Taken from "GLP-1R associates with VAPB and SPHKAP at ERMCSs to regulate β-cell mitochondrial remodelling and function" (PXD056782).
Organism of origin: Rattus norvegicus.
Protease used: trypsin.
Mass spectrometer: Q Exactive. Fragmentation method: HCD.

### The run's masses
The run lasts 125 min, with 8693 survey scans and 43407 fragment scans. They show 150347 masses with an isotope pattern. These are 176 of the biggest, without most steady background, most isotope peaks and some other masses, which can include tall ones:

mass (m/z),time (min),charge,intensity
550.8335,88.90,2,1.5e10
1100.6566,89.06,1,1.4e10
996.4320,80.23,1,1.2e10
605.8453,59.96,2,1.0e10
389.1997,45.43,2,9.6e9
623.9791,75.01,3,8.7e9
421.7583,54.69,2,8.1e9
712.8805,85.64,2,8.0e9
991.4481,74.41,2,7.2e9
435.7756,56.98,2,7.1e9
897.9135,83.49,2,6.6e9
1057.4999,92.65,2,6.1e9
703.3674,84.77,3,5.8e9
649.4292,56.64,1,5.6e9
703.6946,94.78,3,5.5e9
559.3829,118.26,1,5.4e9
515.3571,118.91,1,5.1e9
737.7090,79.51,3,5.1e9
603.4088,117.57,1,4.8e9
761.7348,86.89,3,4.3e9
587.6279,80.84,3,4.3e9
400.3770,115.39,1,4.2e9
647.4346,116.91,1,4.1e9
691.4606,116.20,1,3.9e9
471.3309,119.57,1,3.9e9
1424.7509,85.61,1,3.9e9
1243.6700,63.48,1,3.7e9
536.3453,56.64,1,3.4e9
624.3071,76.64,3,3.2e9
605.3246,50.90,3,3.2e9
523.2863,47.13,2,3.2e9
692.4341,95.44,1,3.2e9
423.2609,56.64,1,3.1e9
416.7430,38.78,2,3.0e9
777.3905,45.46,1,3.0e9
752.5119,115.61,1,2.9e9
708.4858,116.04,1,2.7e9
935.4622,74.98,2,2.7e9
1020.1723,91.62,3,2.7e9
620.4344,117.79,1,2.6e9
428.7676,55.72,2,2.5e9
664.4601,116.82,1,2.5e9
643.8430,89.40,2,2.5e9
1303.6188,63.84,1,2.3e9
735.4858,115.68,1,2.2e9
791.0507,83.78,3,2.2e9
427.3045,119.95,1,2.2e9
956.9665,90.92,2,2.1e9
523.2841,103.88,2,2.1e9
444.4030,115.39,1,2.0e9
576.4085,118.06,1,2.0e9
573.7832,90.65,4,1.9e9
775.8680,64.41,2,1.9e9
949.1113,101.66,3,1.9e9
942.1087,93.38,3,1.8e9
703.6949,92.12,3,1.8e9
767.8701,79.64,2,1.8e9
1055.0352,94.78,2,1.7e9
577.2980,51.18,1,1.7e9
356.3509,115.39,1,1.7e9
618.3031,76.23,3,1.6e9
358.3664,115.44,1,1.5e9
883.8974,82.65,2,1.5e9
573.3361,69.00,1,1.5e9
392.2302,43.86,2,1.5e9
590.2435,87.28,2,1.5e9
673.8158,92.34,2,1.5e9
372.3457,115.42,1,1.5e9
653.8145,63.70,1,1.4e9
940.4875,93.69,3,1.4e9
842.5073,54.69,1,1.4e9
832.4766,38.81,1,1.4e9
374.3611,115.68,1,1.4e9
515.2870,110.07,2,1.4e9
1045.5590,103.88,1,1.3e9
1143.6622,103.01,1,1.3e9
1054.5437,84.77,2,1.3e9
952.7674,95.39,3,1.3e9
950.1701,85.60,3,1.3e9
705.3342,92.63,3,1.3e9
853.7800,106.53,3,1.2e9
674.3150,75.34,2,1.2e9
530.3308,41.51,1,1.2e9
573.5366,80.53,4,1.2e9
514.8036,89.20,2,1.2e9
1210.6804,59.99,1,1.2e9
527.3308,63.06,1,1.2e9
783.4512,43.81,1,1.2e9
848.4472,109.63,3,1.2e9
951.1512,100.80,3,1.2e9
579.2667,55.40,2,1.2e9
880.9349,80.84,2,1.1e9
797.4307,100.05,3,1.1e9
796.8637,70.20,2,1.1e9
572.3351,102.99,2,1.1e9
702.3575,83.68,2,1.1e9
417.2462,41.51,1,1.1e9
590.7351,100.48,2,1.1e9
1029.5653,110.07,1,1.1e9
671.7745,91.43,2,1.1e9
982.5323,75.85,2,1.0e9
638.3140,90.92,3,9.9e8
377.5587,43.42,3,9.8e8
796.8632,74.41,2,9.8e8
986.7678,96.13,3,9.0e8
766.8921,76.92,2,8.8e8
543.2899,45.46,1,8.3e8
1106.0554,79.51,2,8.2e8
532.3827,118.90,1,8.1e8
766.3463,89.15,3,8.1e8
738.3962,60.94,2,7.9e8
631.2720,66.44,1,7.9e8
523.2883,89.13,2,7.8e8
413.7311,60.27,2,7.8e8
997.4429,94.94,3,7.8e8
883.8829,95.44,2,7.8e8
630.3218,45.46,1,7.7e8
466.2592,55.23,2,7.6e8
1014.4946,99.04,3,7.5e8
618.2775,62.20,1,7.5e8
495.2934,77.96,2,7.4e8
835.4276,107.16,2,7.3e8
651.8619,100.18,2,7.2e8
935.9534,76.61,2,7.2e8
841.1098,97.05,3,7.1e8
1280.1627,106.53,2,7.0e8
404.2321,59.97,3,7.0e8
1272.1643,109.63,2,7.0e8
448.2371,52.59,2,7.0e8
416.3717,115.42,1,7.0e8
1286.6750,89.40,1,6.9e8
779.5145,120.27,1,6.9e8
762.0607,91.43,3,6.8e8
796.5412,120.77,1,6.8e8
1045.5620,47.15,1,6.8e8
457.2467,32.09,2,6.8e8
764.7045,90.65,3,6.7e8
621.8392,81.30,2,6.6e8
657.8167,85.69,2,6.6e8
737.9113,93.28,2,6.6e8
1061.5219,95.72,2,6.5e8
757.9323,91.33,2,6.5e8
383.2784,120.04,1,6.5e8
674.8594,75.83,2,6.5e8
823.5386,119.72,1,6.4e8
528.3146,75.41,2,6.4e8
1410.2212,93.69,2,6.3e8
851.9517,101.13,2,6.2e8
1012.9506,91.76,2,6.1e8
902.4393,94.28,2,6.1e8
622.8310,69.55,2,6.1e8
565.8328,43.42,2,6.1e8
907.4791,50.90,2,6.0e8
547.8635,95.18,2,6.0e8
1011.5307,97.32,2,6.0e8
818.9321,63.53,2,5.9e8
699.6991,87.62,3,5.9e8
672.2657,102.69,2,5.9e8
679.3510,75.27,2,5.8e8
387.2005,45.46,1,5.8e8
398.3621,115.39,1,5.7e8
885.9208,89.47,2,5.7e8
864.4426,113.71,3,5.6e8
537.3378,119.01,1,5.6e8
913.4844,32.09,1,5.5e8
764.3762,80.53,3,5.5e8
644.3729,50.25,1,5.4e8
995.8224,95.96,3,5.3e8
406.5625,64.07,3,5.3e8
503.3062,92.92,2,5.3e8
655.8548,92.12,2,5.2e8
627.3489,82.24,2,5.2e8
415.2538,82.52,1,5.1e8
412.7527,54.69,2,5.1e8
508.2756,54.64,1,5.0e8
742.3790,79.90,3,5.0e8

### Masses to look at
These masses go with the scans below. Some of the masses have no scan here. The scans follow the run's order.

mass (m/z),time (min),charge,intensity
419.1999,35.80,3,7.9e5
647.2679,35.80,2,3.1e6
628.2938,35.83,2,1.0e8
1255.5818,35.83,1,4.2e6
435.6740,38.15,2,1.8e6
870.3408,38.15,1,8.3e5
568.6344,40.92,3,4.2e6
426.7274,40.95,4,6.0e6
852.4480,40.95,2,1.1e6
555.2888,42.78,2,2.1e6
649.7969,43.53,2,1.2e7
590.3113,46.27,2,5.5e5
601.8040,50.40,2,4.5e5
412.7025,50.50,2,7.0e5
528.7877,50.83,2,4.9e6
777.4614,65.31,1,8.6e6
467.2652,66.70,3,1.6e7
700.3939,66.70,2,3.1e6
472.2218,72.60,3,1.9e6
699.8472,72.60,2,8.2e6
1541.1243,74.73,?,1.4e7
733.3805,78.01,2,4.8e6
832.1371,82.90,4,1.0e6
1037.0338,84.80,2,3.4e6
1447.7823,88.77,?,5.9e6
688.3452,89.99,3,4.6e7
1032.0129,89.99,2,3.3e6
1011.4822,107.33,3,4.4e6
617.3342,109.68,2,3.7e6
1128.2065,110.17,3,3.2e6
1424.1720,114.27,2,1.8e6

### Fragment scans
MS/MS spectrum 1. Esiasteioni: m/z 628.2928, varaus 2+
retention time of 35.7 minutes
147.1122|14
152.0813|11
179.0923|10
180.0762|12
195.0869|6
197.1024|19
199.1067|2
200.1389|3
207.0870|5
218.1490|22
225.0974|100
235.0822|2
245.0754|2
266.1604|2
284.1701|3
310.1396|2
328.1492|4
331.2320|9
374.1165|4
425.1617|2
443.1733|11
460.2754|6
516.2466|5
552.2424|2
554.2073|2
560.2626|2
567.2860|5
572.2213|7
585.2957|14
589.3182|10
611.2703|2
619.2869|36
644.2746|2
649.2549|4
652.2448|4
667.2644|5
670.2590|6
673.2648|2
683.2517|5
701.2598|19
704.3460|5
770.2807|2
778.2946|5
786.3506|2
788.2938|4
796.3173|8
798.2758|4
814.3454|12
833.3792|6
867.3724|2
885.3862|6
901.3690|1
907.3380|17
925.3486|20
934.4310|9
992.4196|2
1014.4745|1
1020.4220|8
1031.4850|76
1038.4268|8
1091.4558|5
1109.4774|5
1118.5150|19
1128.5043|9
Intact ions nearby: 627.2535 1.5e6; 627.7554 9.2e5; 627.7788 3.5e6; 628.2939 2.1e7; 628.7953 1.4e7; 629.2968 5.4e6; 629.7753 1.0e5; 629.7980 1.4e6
Shortlist:
  HSPTEDEEIAK (confident)
Annotation: 225.0974: b2 | 1031.4850: y9 | 619.2869: precursor-H2O++ | 218.1490: y2 | 925.3486: b8 | 701.2598: PTEDEE internal | 1118.5150: y10 | 197.1024: a2 | 907.3380: b8-H2O | 147.1122: y1 | 443.1733: PTED internal | 589.3182: y5 | 331.2320: y3 | 934.4310: y8 | 1038.4268: b9 | 1020.4220: b9-H2O | 572.2213: PTEDE internal | 460.2754: y4 | 833.3792: y7 | 1109.4774: b10 | 667.2644: b6 | 516.2466: y9++ | 1091.4558: b10-H2O | 778.2946: b7-H2O | 704.3460: y6 | 207.0870: b2-H2O | 328.1492: PTE internal | 374.1165: EDE internal | 649.2549: b6-H2O | 200.1389: y2-H2O | 552.2424: b5 | 199.1067: PT internal | 310.1396: PTE-H2O internal | 245.0754: ED internal

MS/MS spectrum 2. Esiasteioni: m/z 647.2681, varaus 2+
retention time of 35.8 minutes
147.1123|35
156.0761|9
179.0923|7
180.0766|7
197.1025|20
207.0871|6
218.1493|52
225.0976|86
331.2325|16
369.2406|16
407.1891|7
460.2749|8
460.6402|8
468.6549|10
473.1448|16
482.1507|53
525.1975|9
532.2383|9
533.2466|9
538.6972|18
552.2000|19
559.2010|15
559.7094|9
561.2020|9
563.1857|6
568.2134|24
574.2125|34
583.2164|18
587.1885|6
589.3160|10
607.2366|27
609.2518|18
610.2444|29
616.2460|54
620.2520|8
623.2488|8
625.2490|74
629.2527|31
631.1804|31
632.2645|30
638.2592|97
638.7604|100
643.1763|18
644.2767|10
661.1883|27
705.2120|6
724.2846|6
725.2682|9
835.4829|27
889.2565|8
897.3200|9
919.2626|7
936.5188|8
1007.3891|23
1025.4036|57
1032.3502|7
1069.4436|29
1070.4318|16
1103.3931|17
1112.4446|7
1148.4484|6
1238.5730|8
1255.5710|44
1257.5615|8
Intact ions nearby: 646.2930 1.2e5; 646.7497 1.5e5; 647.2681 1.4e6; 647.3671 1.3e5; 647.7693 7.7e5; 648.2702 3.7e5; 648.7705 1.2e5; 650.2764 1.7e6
Compared with scan 1, this peptide measures about 37.95 Da heavier. Shared peaks include scan 1's b2, y1, y2, y3, y4 and y5. Moved by the same mass: scan 1's b6 to 705.2120.
Shortlist:
  HSPTEDEEIAK and a calcium ion in place of two protons (+37.947 Da), position not fixed by the fragments (fairly confident)
Annotation: 638.7604: precursor-H2O++ isotope | 638.2592: precursor-H2O++ | 225.0976: b2 | 482.1507: b8++ | 218.1493: y2 | 147.1123: y1 | 574.2125: b10++ | 197.1025: a2 | 538.6972: b9++ | 331.2325: y3 | 473.1448: b8-H2O++ | 589.3160: y5 | 460.2749: y4 | 705.2120: b6 | 207.0871: b2-H2O

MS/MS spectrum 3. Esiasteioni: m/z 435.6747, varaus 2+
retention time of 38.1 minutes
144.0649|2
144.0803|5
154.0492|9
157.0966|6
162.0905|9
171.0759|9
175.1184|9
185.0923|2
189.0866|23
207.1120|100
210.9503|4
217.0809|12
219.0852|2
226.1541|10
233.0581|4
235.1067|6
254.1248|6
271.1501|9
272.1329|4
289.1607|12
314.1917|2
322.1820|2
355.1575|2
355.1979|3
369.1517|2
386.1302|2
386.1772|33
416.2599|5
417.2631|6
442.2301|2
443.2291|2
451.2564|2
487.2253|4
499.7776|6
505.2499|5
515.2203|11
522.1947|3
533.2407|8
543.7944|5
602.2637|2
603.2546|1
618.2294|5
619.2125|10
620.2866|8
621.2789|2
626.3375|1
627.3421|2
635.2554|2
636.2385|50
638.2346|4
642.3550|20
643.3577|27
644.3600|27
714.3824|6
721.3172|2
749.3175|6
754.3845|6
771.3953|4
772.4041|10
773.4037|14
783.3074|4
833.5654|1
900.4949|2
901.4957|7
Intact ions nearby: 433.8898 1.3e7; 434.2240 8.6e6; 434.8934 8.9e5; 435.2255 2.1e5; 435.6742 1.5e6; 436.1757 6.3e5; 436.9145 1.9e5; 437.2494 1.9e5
Shortlist:
  SFNRN[Deamidated]EC (confident)
Annotation: 207.1120: a2 | 636.2385: y5 | 386.1772: NRN[Deamidated] internal | 515.2203: NRN[Deamidated]E internal | 619.2125: y5-NH3 | 533.2407: FNRN[Deamidated] internal | 235.1067: b2 | 749.3175: b6 | 618.2294: y5-H2O | 505.2499: b4 | 233.0581: y2-H2O | 783.3074: y6 | 522.1947: y4 | 602.2637: b5-H2O | 603.2546: b5-NH3

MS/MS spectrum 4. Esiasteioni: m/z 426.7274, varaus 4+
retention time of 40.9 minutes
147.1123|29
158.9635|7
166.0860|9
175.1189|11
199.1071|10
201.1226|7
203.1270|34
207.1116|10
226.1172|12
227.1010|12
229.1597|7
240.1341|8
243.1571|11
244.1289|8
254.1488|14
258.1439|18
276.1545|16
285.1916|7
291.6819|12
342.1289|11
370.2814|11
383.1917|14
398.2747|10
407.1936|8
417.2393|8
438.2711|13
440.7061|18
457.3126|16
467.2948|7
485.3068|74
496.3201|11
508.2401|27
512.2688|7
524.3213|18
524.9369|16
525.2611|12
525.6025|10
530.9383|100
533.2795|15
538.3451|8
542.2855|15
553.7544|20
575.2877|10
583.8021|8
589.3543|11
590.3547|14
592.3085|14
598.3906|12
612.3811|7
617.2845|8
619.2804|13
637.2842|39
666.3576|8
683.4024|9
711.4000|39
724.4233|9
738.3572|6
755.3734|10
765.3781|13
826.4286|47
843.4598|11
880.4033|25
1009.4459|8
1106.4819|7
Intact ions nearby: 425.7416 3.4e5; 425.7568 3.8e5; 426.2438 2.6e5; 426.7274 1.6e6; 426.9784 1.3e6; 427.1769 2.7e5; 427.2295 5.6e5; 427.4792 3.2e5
Shortlist:
  LGGK[Trimethyl]LSPEDKETMEK (fairly confident)
Annotation: 530.9383: y14+++ | 637.2842: y5 | 147.1123: y1 | 508.2401: y4 | 880.4033: y7 | 553.7544: y9++ | 258.1439: y2-H2O | 440.7061: y7++ | 276.1545: y2 | 383.1917: y6++ | 765.3781: y6 | 598.3906: b6 | 370.2814: a4 | 342.1289: PED internal | 398.2747: b4 | 407.1936: y3 | 1009.4459: y8 | 285.1916: GGK[Trimethyl] internal

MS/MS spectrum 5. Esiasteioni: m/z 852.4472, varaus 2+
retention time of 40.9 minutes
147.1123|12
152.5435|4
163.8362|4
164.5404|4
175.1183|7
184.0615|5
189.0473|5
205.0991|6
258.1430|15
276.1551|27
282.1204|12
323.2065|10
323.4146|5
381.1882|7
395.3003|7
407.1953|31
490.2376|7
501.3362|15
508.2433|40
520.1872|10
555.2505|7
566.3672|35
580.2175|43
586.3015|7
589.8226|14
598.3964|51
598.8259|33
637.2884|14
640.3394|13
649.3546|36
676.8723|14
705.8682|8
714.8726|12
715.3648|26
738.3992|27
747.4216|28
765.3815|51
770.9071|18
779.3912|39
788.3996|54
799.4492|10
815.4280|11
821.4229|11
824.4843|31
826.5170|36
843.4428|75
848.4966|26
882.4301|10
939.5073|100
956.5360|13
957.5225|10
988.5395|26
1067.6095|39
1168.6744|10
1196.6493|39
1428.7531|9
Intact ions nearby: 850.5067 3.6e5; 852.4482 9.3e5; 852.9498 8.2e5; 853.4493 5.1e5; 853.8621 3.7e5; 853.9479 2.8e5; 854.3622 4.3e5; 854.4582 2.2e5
The same neutral mass as scan 4, in a different charge state and at about the same time. Shared peaks include scan 4's b6, y1, y2, y3, y4, y5 and y6.
Shortlist:
  LGGK[Trimethyl]LSPEDKETMEK (leaning)
Annotation: 939.5073: b9 | 843.4428: precursor-H2O++ | 765.3815: y6 | 598.3964: b6 | 508.2433: y4 | 1196.6493: b11 | 779.3912: b14++ | 1067.6095: b10 | 649.3546: b12++ | 598.8259: b11++ | 824.4843: b8 | 407.1953: y3 | 276.1551: y2 | 258.1430: y2-H2O | 589.8226: b11-H2O++ | 637.2884: y5 | 640.3394: b12-H2O++ | 147.1123: y1 | 714.8726: b13++ | 1428.7531: b13 | 705.8682: b13-H2O++ | 490.2376: y4-H2O

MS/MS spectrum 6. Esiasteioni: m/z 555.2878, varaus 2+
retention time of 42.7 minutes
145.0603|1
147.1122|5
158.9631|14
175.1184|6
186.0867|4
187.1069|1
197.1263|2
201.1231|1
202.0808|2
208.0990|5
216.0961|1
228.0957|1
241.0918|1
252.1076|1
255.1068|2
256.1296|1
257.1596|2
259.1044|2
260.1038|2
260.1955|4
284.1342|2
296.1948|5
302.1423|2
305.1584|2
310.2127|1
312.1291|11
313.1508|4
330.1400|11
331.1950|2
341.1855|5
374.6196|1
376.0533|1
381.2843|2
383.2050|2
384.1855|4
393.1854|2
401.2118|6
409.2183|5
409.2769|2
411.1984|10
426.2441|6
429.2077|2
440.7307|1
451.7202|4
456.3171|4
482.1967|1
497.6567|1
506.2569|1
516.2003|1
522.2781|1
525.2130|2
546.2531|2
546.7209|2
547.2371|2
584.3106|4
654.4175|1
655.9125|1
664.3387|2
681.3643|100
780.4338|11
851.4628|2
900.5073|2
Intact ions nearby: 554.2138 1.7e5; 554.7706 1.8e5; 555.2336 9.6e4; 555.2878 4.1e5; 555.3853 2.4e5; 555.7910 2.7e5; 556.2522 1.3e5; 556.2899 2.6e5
Shortlist:
  GSGGAVPSAPGPR (confident)
Annotation: 681.3643: y7 | 312.1291: b5-H2O | 780.4338: y8 | 330.1400: b5 | 411.1984: b6-H2O | 401.2118: a6 | 175.1184: y1 | 426.2441: y4 | 409.2183: y4-NH3 | 341.1855: y7++ | 584.3106: y6 | 186.0867: GGA internal | 313.1508: SAPG internal | 197.1263: VP internal | 302.1423: a5 | 664.3387: y7-NH3 | 202.0808: b3 | 259.1044: b4 | 429.2077: b6 | 851.4628: y9 | 145.0603: b2 | 241.0918: b4-H2O | 256.1296: PSA internal

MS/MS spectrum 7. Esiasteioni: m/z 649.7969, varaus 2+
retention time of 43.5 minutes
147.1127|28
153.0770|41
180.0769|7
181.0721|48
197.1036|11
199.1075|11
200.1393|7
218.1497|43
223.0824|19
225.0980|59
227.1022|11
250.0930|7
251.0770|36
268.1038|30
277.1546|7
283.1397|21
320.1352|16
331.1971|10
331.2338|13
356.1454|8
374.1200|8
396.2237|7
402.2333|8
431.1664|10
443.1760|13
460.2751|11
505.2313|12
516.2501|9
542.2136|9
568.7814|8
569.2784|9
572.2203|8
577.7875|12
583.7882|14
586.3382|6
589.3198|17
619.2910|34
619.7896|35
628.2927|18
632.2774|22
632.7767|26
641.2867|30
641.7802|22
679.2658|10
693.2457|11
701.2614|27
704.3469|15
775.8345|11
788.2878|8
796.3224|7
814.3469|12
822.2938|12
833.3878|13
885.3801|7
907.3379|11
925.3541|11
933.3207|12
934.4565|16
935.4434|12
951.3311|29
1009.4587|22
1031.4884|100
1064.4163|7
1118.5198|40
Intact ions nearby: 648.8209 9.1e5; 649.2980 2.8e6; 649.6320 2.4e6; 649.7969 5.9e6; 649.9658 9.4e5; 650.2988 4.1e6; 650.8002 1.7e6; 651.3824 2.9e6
Compared with scan 1, the neutral mass is about 43.01 Da heavier. Recurring here: scan 1's y3, y4, y5, y6, y7, y9, y9++ and y10. Shifted by that mass: that scan's b2 to 268.1038.
Shortlist:
  [Carbamyl]-HSPTEDEEIAK (fairly confident)
Annotation: 1031.4884: y9 | 181.0721: b1 | 218.1497: y2 | 153.0770: a1 | 1118.5198: y10 | 268.1038: b2 | 641.2867: precursor-NH3++ | 147.1127: y1 | 701.2614: PTEDEE internal | 589.3198: y5 | 704.3469: y6 | 833.3878: y7 | 443.1760: PTED internal | 331.2338: y3 | 460.2751: y4 | 516.2501: y9++ | 374.1200: EDE internal | 572.2203: PTEDE internal | 200.1393: y2-H2O | 250.0930: b2-H2O

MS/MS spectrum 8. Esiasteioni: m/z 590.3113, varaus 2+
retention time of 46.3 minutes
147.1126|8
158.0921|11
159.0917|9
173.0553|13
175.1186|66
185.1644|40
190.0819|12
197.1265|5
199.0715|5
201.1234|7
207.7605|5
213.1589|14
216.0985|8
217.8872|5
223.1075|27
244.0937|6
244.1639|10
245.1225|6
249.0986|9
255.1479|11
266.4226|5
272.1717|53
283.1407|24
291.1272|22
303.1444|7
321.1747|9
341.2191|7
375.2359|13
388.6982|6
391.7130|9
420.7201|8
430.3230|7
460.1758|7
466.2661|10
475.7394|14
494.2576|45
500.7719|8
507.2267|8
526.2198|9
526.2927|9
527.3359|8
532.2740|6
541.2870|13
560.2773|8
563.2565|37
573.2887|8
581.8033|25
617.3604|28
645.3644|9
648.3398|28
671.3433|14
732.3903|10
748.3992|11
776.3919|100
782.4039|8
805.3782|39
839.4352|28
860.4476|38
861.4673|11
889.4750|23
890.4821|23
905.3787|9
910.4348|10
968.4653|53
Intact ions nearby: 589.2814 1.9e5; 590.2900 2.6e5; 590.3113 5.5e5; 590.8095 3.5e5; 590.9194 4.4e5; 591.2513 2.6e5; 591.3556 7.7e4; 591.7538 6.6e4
Shortlist:
  YRQDLELSR (confident)
Annotation: 175.1186: y1 | 805.3782: b6 | 860.4476: y7 | 563.2565: b4 | 617.3604: y5 | 581.8033: precursor-NH3++ | 375.2359: y3 | 158.0921: y1-NH3 | 732.3903: y6 | 303.1444: b2-NH3 | 245.1225: y2-NH3

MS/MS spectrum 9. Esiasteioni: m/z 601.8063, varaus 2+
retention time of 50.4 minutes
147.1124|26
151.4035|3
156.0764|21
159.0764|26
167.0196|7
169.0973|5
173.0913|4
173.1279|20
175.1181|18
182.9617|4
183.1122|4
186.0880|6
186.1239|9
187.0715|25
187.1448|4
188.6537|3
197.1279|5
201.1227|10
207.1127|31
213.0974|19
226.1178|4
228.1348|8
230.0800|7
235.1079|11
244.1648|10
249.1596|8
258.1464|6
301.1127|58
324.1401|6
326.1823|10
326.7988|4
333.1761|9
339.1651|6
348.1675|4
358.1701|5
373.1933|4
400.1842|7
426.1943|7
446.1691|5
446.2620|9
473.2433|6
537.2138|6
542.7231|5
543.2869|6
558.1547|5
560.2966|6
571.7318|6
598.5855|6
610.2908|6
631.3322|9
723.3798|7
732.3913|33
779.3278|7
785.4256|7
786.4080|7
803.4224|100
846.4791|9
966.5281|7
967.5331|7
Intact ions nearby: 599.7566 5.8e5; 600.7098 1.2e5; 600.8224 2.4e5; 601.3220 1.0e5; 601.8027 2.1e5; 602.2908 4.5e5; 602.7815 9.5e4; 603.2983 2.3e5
Shortlist:
  DANVATANLGEK (confident)
Annotation: 803.4224: y8 | 301.1127: b3 | 732.3913: y7 | 147.1124: y1 | 159.0764: a2 | 187.0715: b2 | 333.1761: y3 | 631.3322: y6 | 446.2620: y4 | 228.1348: NL internal | 785.4256: y8-H2O | 400.1842: b4 | 786.4080: y8-NH3 | 543.2869: y5-NH3 | 560.2966: y5 | 186.0880: AN internal | 258.1464: y2-H2O | 358.1701: ATAN internal | 173.0913: AT internal

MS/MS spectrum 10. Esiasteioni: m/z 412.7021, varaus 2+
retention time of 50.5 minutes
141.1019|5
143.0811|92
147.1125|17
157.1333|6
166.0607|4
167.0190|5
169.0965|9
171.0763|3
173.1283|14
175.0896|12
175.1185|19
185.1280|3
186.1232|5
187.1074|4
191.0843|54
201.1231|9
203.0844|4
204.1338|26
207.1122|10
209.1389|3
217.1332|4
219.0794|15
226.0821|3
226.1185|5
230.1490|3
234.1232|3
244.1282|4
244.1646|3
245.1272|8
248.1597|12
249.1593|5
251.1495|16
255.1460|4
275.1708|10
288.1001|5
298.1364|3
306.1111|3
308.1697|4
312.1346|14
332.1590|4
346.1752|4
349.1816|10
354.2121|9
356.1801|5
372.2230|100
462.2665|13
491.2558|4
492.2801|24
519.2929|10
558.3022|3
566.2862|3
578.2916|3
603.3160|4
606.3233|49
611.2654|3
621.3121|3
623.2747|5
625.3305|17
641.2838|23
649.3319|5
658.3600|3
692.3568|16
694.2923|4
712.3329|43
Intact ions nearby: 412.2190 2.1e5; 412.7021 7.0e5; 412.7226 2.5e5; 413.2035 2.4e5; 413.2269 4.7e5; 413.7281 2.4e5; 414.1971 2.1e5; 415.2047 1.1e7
Shortlist:
  SMSFPAGK (confident)
Annotation: 372.2230: y4 | 191.0843: a2 | 606.3233: y6 | 204.1338: y2 | 147.1125: y1 | 219.0794: b2 | 275.1708: y3 | 519.2929: y5 | 354.2121: y4-H2O | 186.1232: y2-H2O | 288.1001: b3-H2O | 226.1185: PAG internal | 332.1590: SFP internal | 187.1074: y2-NH3 | 306.1111: b3

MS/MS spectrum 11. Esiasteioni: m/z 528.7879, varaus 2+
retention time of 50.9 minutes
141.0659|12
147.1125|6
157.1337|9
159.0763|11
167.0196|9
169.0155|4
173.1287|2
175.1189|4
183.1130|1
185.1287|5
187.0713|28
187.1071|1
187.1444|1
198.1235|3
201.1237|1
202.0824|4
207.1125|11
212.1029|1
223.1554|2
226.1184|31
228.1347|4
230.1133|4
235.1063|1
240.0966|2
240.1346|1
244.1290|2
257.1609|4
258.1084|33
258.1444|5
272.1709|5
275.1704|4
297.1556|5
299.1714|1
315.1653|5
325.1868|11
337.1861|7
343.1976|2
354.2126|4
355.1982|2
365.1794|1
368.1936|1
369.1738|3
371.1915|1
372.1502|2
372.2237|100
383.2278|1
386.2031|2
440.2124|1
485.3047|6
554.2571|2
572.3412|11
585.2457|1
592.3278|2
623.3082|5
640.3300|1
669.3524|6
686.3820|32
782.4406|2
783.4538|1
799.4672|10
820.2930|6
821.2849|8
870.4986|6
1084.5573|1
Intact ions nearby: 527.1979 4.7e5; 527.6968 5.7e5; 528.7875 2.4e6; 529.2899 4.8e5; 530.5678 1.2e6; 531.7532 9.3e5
Shortlist:
  ADALNSIPQK (confident)
Annotation: 372.2237: y3 | 258.1084: b3 | 686.3820: y6 | 226.1184: PQ internal | 187.0713: b2 | 572.3412: y5 | 159.0763: a2 | 799.4672: y7 | 157.1337: AL-CO internal | 147.1125: y1 | 485.3047: y4 | 870.4986: y8 | 669.3524: y6-NH3 | 258.1444: y2-NH3 | 185.1287: AL internal | 297.1556: LNS-H2O internal | 315.1653: LNS internal | 230.1133: a3 | 257.1609: y2-H2O | 275.1704: y2 | 202.0824: NS internal | 228.1347: LN internal | 354.2126: y3-H2O | 198.1235: PQ-CO internal | 355.1982: y3-NH3 | 782.4406: y7-NH3 | 240.0966: b3-H2O | 386.2031: ALNS internal | 554.2571: b6-H2O | 343.1976: a4 | 173.1287: SI-CO internal | 371.1915: b4 | 183.1130: SI-H2O internal | 201.1237: SI internal | 299.1714: ALN internal

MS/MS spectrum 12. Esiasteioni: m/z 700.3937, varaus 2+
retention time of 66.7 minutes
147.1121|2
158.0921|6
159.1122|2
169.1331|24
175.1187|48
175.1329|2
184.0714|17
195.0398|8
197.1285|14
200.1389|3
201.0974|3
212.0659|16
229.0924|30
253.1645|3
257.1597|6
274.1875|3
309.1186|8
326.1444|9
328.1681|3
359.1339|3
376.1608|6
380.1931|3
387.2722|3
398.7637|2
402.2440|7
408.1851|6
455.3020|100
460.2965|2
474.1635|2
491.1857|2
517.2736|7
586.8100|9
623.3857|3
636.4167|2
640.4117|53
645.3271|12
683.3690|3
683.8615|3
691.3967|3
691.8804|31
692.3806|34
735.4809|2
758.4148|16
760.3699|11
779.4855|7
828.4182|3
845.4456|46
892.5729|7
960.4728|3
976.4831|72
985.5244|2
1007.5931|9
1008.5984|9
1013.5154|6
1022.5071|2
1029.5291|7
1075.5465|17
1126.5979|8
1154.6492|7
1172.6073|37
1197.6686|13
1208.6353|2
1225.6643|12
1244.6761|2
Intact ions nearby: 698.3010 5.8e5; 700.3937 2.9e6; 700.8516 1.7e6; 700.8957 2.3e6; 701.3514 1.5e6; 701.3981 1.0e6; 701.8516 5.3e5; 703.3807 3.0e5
Shortlist:
  NNFDLRPGVIVR (confident)
Annotation: 455.3020: y8++ | 640.4117: y6 | 175.1187: y1 | 692.3806: precursor-NH3++ isotope | 691.8804: precursor-NH3++ | 229.0924: b2 | 212.0659: b2-NH3 | 1197.6686: a11 | 1225.6643: b11 | 760.3699: b6 | 1008.5984: y9-NH3 isotope | 1007.5931: y9-NH3 | 1126.5979: b10 | 779.4855: y7-NH3 | 892.5729: y8-NH3 | 1013.5154: b9 | 257.1597: y2-NH3 | 376.1608: b3 | 158.0921: y1-NH3 | 201.0974: a2 | 623.3857: y6-NH3 | 387.2722: y3 | 359.1339: b3-NH3 | 274.1875: y2 | 985.5244: a9 | 398.7637: y7++ | 491.1857: b4 | 1208.6353: b11-NH3 | 474.1635: b4-NH3
Likely co-fragmented peptide: NNPVMSLQDQVR (2+, m/z 700.85): 326.1444: b3 | 402.2440: y3 | 517.2736: y4 | 645.3271: y5 | 758.4148: y6 | 845.4456: y7 | 976.4831: y8 | 1172.6073: y10

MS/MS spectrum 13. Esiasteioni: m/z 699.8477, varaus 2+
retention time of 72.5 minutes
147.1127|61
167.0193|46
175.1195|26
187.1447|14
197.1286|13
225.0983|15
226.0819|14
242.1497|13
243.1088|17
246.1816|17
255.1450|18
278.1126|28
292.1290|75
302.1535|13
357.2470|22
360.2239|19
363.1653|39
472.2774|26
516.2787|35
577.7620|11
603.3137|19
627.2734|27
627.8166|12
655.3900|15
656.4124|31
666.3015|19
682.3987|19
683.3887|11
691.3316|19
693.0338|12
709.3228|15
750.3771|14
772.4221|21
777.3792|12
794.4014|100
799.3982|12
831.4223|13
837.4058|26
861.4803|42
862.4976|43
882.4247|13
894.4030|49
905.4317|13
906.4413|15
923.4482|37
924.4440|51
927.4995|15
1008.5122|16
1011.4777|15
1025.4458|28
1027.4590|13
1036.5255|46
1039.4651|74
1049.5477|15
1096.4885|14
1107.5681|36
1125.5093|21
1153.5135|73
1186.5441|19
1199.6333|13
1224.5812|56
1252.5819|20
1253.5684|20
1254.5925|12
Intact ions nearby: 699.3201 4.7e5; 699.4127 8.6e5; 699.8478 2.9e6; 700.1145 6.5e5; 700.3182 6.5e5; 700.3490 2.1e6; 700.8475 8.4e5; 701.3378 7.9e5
Shortlist:
  SGFALEPSVENVK + a sodium ion in place of a proton (+21.982 Da) (site open) (fairly confident)
Annotation: 292.1290: b3 | 1039.4651: b10 | 1153.5135: b11 | 147.1127: y1 | 1224.5812: a12 | 1036.5255: y9 | 363.1653: b4 | 923.4482: y8 | 1107.5681: y10 | 627.2734: b6 | 772.4221: y7 | 1252.5819: b12 | 691.3316: precursor-NH3++ | 360.2239: y3 | 246.1816: y2 | 1011.4777: a10 | 906.4413: y8-H2O isotope | 905.4317: y8-H2O | 627.8166: y11++

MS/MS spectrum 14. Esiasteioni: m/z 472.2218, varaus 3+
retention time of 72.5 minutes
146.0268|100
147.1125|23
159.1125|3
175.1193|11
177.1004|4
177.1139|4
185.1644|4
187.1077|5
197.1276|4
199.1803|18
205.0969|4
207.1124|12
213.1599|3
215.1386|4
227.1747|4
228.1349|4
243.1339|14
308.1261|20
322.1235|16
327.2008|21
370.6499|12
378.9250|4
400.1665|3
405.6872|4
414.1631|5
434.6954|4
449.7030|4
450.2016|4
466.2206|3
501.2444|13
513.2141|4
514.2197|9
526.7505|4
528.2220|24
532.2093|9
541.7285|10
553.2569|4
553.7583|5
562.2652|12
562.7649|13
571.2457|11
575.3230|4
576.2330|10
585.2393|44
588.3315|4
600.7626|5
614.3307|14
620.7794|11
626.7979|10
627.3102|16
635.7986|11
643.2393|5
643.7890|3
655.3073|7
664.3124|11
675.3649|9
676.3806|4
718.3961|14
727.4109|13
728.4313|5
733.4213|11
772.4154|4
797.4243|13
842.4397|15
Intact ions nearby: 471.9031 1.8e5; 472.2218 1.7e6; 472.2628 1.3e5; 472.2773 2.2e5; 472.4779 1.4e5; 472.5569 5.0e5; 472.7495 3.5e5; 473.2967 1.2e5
Against scan 13, the neutral mass is about 15.96 Da heavier. Recurring here: that scan's y1 and y7. Moved by the same mass, divided by the ion's charge: that scan's b6 to 643.2393, y11++ to 635.7986.
Shortlist:
  SGFALEPSVENVK and a calcium ion in place of two protons (+37.947 Da), position not fixed by the fragments (fairly confident)
Annotation: 147.1125: y1 | 562.7649: y10++ isotope | 562.2652: y10++ | 664.3124: y12++ | 635.7986: y11++ | 626.7979: y11-H2O++ | 675.3649: y6 | 655.3073: y12-H2O++ | 643.2393: b6 | 553.7583: y10-NH3++ | 553.2569: y10-H2O++ | 526.7505: y9++ | 588.3315: y5 | 772.4154: y7 | 466.2206: precursor-H2O+++

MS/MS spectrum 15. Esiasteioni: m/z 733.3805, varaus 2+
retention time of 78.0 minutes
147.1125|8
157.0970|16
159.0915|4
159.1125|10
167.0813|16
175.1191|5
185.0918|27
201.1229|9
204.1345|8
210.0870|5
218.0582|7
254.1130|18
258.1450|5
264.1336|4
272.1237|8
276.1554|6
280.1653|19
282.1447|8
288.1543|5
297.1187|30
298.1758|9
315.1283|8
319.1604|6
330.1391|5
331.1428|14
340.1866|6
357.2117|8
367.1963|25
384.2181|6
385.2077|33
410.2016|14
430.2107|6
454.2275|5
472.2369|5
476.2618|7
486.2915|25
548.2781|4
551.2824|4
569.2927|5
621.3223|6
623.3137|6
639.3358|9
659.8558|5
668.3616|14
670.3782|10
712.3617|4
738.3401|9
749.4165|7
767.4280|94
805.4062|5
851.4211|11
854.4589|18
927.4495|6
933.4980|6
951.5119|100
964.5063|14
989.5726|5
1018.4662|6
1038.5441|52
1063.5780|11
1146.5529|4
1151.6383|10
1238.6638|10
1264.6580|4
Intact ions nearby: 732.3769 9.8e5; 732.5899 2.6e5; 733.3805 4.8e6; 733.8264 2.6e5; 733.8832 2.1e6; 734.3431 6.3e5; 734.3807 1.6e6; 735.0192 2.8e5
Shortlist:
  [Carbamyl]-SPSLSPSPPSPIEK (fairly confident)
Annotation: 951.5119: y9 | 767.4280: y7 | 1038.5441: y10 | 385.2077: PSLS internal | 297.1187: b3-H2O | 185.0918: PS internal | 486.2915: y4 | 280.1653: PSL-H2O internal | 254.1130: SPS-H2O internal | 854.4589: y8 | 157.0970: PS-CO internal | 167.0813: PS-H2O internal | 410.2016: b4-H2O | 668.3616: y13++ | 1238.6638: y12 | 1151.6383: y11 | 670.3782: y6 | 298.1758: PSL internal | 201.1229: SL internal | 272.1237: SPS internal | 147.1125: y1 | 315.1283: b3 | 282.1447: PSP internal | 749.4165: y7-H2O | 476.2618: y9++ | 384.2181: y7++ | 340.1866: PIE internal | 933.4980: y9-H2O | 621.3223: PPSPIE internal | 276.1554: y2 | 258.1450: y2-H2O | 569.2927: PSLSPS internal | 288.1543: SLS internal | 210.0870: b2-H2O | 264.1336: PSP-H2O internal

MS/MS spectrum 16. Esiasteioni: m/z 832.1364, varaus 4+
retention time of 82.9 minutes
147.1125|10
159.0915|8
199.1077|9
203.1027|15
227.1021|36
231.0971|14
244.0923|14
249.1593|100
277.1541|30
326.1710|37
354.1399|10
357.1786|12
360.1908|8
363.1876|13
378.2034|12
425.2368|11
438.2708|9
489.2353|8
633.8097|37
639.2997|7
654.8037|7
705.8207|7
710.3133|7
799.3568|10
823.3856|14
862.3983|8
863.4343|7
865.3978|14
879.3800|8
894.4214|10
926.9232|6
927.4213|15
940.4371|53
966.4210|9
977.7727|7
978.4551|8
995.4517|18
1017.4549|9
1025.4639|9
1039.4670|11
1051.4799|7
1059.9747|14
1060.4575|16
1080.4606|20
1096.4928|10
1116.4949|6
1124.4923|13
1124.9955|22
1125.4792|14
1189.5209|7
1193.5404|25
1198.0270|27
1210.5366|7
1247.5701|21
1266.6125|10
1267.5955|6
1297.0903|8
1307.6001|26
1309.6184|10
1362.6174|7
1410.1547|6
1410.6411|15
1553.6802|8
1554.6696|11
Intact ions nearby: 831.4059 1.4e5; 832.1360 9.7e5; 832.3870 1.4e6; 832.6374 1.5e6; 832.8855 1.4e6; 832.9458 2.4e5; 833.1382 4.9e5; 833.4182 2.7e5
Shortlist:
  YITEPEVVFEEHEVNEDARPMTAFESEK (confident)
Annotation: 249.1593: a2 | 940.4371: y24+++ | 633.8097: y11++ | 326.1710: PEV internal | 227.1021: EP internal | 277.1541: b2 | 1198.0270: y20++ | 1124.9955: y19++ isotope | 1247.5701: y21++ | 995.4517: y17++ | 1060.4575: b27+++ | 203.1027: TE-CO internal | 1059.9747: y18++ | 244.0923: NE internal | 231.0971: TE internal | 1124.4923: y19++ | 363.1876: y3 | 378.2034: b3 | 425.2368: PEVV internal | 1039.4670: y9 | 1266.6125: y11 | 147.1125: y1 | 1017.4549: b26+++ | 199.1077: EP-CO internal | 360.1908: b3-H2O | 862.3983: y15++ | 489.2353: b4-H2O | 1297.0903: y22++ | 1189.5209: y20-NH3++ | 639.2997: y5 | 926.9232: y16++ | 1410.1547: y24++

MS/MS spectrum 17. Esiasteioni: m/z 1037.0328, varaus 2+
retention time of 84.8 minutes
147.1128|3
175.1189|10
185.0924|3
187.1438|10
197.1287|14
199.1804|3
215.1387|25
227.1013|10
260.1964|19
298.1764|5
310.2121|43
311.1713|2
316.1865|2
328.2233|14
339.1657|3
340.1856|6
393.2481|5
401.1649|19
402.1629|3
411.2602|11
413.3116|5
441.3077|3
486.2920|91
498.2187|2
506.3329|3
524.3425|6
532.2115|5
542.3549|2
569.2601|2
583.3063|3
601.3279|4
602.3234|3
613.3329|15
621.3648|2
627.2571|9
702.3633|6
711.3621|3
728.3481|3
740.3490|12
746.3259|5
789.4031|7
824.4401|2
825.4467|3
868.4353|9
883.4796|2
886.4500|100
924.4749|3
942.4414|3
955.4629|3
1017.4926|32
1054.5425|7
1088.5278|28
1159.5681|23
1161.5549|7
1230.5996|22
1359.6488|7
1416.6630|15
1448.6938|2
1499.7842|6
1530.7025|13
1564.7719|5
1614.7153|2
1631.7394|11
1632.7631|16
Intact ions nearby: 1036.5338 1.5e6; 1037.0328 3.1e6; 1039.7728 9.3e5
Shortlist:
  LTILTNGEAAAMPSTDPELK at M+1 (confident)
Annotation: 886.4500: y8 | 486.2920: y4 | 310.2121: b3-H2O | 1017.4926: y9 | 1088.5278: y10 | 215.1387: b2 | 1159.5681: y11 | 1230.5996: y12 | 260.1964: y2 | 401.1649: PSTD internal | 1416.6630: y14 | 197.1287: b2-H2O | 328.2233: b3 | 1530.7025: y15 | 227.1013: PE internal | 187.1438: a2 | 627.2571: PSTDPE internal | 868.4353: y8-H2O | 1359.6488: y13 | 789.4031: y7 | 340.1856: PEL internal | 702.3633: y6 | 524.3425: b5-H2O | 413.3116: a4 | 147.1128: y1 | 402.1629: TNGE internal | 185.0924: PS internal | 583.3063: y5-H2O | 441.3077: b4 | 1614.7153: y16-NH3 | 542.3549: b5 | 498.2187: PSTDP internal

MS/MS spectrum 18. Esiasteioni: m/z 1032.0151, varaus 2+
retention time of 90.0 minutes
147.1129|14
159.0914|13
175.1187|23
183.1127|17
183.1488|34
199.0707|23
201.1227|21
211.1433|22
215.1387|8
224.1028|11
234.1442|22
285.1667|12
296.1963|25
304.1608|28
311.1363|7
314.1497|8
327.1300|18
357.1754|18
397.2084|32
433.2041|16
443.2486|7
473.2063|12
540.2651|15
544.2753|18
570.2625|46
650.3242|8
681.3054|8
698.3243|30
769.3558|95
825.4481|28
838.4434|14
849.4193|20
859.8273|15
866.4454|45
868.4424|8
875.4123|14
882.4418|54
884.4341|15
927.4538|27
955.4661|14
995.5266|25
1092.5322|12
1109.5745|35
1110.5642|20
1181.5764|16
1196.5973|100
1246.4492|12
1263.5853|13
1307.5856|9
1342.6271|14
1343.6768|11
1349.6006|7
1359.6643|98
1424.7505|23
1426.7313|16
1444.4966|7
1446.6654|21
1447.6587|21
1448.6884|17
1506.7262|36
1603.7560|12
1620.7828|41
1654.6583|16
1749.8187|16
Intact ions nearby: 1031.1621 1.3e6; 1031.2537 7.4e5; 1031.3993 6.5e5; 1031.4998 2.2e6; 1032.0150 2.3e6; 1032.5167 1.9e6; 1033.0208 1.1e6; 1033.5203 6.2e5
Shortlist:
  VTLENFYSNLIAQHEER (confident)
Annotation: 1196.5973: y10 | 1359.6643: y11 | 769.3558: y6 | 882.4418: y7 | 570.2625: y4 | 1620.7828: y13 | 1506.7262: y12 | 1109.5745: y9 | 698.3243: y5 | 304.1608: y2 | 995.5266: y8 | 296.1963: b3-H2O | 175.1187: y1 | 201.1227: b2 | 849.4193: b7-H2O | 357.1754: LEN internal | 183.1127: b2-H2O | 433.2041: y3 | 1749.8187: y14 | 1181.5764: b10 | 540.2651: b5-NH3 | 1342.6271: y11-NH3 | 875.4123: y14++ | 1092.5322: y9-NH3 | 1603.7560: y13-NH3 | 215.1387: TL internal | 311.1363: FY internal | 443.2486: b4

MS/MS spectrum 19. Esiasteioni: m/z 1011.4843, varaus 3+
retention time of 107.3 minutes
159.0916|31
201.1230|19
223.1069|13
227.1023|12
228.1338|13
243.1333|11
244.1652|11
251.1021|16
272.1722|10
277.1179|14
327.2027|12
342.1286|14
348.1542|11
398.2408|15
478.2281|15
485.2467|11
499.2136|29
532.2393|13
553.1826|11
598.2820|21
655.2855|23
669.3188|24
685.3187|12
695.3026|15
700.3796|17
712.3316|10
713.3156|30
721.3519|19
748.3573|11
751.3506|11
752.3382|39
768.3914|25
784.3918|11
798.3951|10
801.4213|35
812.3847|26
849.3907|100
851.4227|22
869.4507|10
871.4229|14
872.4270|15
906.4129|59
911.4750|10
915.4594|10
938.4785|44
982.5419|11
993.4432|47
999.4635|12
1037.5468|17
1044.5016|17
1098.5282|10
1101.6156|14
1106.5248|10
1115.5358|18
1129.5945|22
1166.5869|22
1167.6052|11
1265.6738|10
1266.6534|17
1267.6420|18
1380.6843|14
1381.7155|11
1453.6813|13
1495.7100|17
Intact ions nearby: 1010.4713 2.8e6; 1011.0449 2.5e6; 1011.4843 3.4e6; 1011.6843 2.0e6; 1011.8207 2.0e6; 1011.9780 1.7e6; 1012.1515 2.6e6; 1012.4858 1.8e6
Shortlist:
  SYIEGYVPSQADVAVFEAISGPPPADLCH (fairly confident)
Annotation: 849.3907: y8 | 906.4129: y9 | 993.4432: y10 | 752.3382: y7 | 713.3156: b6 | 499.2136: PSQAD internal | 812.3847: b7 | 655.2855: y6 | 598.2820: PSQADV internal | 251.1021: b2 | 478.2281: PPPAD internal | 695.3026: b6-H2O | 223.1069: a2 | 532.2393: b5-H2O | 1453.6813: y14 | 685.3187: a6 | 348.1542: FEA internal | 1106.5248: y11

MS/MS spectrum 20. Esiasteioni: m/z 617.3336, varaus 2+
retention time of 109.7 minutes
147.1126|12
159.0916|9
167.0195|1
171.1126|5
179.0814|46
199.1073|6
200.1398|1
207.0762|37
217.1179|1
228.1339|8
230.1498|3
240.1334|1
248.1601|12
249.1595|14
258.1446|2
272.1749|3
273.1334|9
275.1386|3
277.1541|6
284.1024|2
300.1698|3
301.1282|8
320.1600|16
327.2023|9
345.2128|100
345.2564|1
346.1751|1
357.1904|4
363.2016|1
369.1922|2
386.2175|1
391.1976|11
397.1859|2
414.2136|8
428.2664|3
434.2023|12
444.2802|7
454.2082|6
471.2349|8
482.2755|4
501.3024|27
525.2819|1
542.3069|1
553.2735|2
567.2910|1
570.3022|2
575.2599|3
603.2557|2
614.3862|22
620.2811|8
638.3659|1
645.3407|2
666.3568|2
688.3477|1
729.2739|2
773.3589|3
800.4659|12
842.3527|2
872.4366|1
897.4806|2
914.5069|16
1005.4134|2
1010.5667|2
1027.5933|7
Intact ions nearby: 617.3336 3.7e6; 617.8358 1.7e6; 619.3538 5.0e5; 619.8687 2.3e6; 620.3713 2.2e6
Shortlist:
  [Carbamyl]-YLNWIGVPTK (fairly confident)
Annotation: 345.2128: y3 | 179.0814: a1 | 207.0762: b1 | 501.3024: y5 | 614.3862: y6 | 914.5069: y8 | 320.1600: b2 | 147.1126: y1 | 248.1601: y2 | 800.4659: y7 | 434.2023: b3 | 159.0916: imm. W | 327.2023: y3-H2O | 273.1334: NW-CO internal | 228.1339: LN internal | 471.2349: NWIG internal | 620.2811: b4 | 414.2136: LNW internal | 301.1282: NW internal | 444.2802: y4 | 1027.5933: y9 | 199.1073: PT internal | 171.1126: IG internal | 357.1904: WIG internal | 272.1749: WI-CO internal | 230.1498: y2-H2O | 773.3589: b6-NH3 | 300.1698: WI internal | 603.2557: b4-NH3 | 1010.5667: y9-NH3 | 897.4806: y8-NH3 | 200.1398: LN-CO internal | 872.4366: b7-NH3

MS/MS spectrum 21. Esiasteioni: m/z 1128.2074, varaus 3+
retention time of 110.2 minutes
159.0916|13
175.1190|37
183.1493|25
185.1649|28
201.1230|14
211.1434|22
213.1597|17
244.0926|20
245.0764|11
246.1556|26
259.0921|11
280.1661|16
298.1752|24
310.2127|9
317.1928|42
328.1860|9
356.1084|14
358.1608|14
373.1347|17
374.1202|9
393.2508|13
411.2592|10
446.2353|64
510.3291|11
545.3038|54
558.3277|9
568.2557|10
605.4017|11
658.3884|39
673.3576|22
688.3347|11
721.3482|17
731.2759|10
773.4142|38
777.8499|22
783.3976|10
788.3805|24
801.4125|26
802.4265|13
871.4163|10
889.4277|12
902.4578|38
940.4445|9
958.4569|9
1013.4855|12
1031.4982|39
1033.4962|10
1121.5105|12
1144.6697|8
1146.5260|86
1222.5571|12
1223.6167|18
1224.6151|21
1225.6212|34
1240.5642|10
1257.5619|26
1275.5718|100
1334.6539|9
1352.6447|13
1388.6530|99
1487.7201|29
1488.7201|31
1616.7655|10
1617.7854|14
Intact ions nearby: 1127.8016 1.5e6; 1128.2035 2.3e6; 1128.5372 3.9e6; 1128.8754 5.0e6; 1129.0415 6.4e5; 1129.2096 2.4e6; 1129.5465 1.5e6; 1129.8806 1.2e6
Shortlist:
  VIPISLFDDTSYTANEEVLEDEEDIVEAAR (confident)
Annotation: 1275.5718: y11 | 1388.6530: y12 | 1146.5260: y10 | 446.2353: y4 | 545.3038: y5 | 317.1928: y3 | 1031.4982: y9 | 658.3884: y6 | 773.4142: y7 | 902.4578: y8 | 175.1190: y1 | 1488.7201: y13 isotope | 1487.7201: y13 | 185.1649: a2 | 246.1556: y2 | 1257.5619: y11-H2O | 183.1493: IP-CO internal | 298.1752: PIS internal | 211.1434: IP internal | 673.3576: PISLFD internal | 244.0926: NE internal | 373.1347: NEE internal | 213.1597: b2 | 280.1661: PIS-H2O internal | 201.1230: IS internal | 356.1084: EDE-H2O internal | 358.1608: EEV internal | 1013.4855: y9-H2O | 259.0921: EE internal | 510.3291: b5 | 605.4017: b6-H2O | 245.0764: ED internal | 1616.7655: y14 | 411.2592: IPIS internal | 558.3277: PISLF internal | 374.1202: EDE internal | 328.1860: DIV internal | 310.2127: b3

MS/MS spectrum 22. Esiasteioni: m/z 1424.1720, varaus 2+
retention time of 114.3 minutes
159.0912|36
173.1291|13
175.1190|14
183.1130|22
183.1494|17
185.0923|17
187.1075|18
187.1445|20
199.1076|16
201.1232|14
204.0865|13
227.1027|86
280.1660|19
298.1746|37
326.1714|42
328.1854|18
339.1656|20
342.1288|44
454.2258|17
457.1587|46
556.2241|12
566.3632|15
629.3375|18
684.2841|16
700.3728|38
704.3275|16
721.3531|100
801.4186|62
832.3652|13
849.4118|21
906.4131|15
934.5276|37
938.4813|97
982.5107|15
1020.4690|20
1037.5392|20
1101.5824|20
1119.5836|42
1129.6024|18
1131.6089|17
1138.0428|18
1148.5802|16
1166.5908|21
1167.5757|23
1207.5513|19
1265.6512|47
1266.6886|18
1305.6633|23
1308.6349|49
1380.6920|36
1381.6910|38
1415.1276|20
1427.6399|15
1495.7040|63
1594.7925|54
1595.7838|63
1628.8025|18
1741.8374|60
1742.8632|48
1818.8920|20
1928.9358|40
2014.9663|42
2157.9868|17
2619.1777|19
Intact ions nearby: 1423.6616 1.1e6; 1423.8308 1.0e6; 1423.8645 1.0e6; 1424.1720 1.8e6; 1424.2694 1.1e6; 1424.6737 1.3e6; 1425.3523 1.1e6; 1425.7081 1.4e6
Shortlist: unassigned

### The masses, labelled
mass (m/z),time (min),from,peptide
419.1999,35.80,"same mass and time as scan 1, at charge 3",HSPTEDEEIAK
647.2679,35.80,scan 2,HSPTEDEEIAK with a calcium ion in place of two protons (+37.947 Da) (unlocalised)
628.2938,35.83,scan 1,HSPTEDEEIAK
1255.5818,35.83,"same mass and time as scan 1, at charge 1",HSPTEDEEIAK
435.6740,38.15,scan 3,SFNRN[Deamidated]EC
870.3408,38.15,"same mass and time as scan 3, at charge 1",SFNRN[Deamidated]EC
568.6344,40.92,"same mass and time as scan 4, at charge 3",LGGK[Trimethyl]LSPEDKETMEK
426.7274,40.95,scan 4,LGGK[Trimethyl]LSPEDKETMEK
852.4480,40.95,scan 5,LGGK[Trimethyl]LSPEDKETMEK (uncertain)
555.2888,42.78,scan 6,GSGGAVPSAPGPR
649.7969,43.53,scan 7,[Carbamyl]-HSPTEDEEIAK
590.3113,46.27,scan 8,YRQDLELSR
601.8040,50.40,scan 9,DANVATANLGEK
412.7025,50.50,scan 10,SMSFPAGK
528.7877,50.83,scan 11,ADALNSIPQK
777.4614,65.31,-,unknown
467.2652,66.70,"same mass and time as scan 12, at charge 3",NNFDLRPGVIVR
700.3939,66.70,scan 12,NNFDLRPGVIVR
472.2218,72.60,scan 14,SGFALEPSVENVK + a calcium ion in place of two protons (+37.947 Da) (site open)
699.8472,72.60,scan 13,SGFALEPSVENVK with a sodium ion in place of a proton (+21.982 Da); the site is not settled
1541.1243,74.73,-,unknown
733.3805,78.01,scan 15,[Carbamyl]-SPSLSPSPPSPIEK
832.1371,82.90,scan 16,YITEPEVVFEEHEVNEDARPMTAFESEK
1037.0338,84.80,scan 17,LTILTNGEAAAMPSTDPELK at M+1
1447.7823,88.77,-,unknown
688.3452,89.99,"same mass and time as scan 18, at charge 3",VTLENFYSNLIAQHEER
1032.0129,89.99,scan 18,VTLENFYSNLIAQHEER
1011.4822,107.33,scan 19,SYIEGYVPSQADVAVFEAISGPPPADLCH
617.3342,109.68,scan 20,[Carbamyl]-YLNWIGVPTK
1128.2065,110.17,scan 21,VIPISLFDDTSYTANEEVLEDEEDIVEAAR
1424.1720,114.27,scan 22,unknown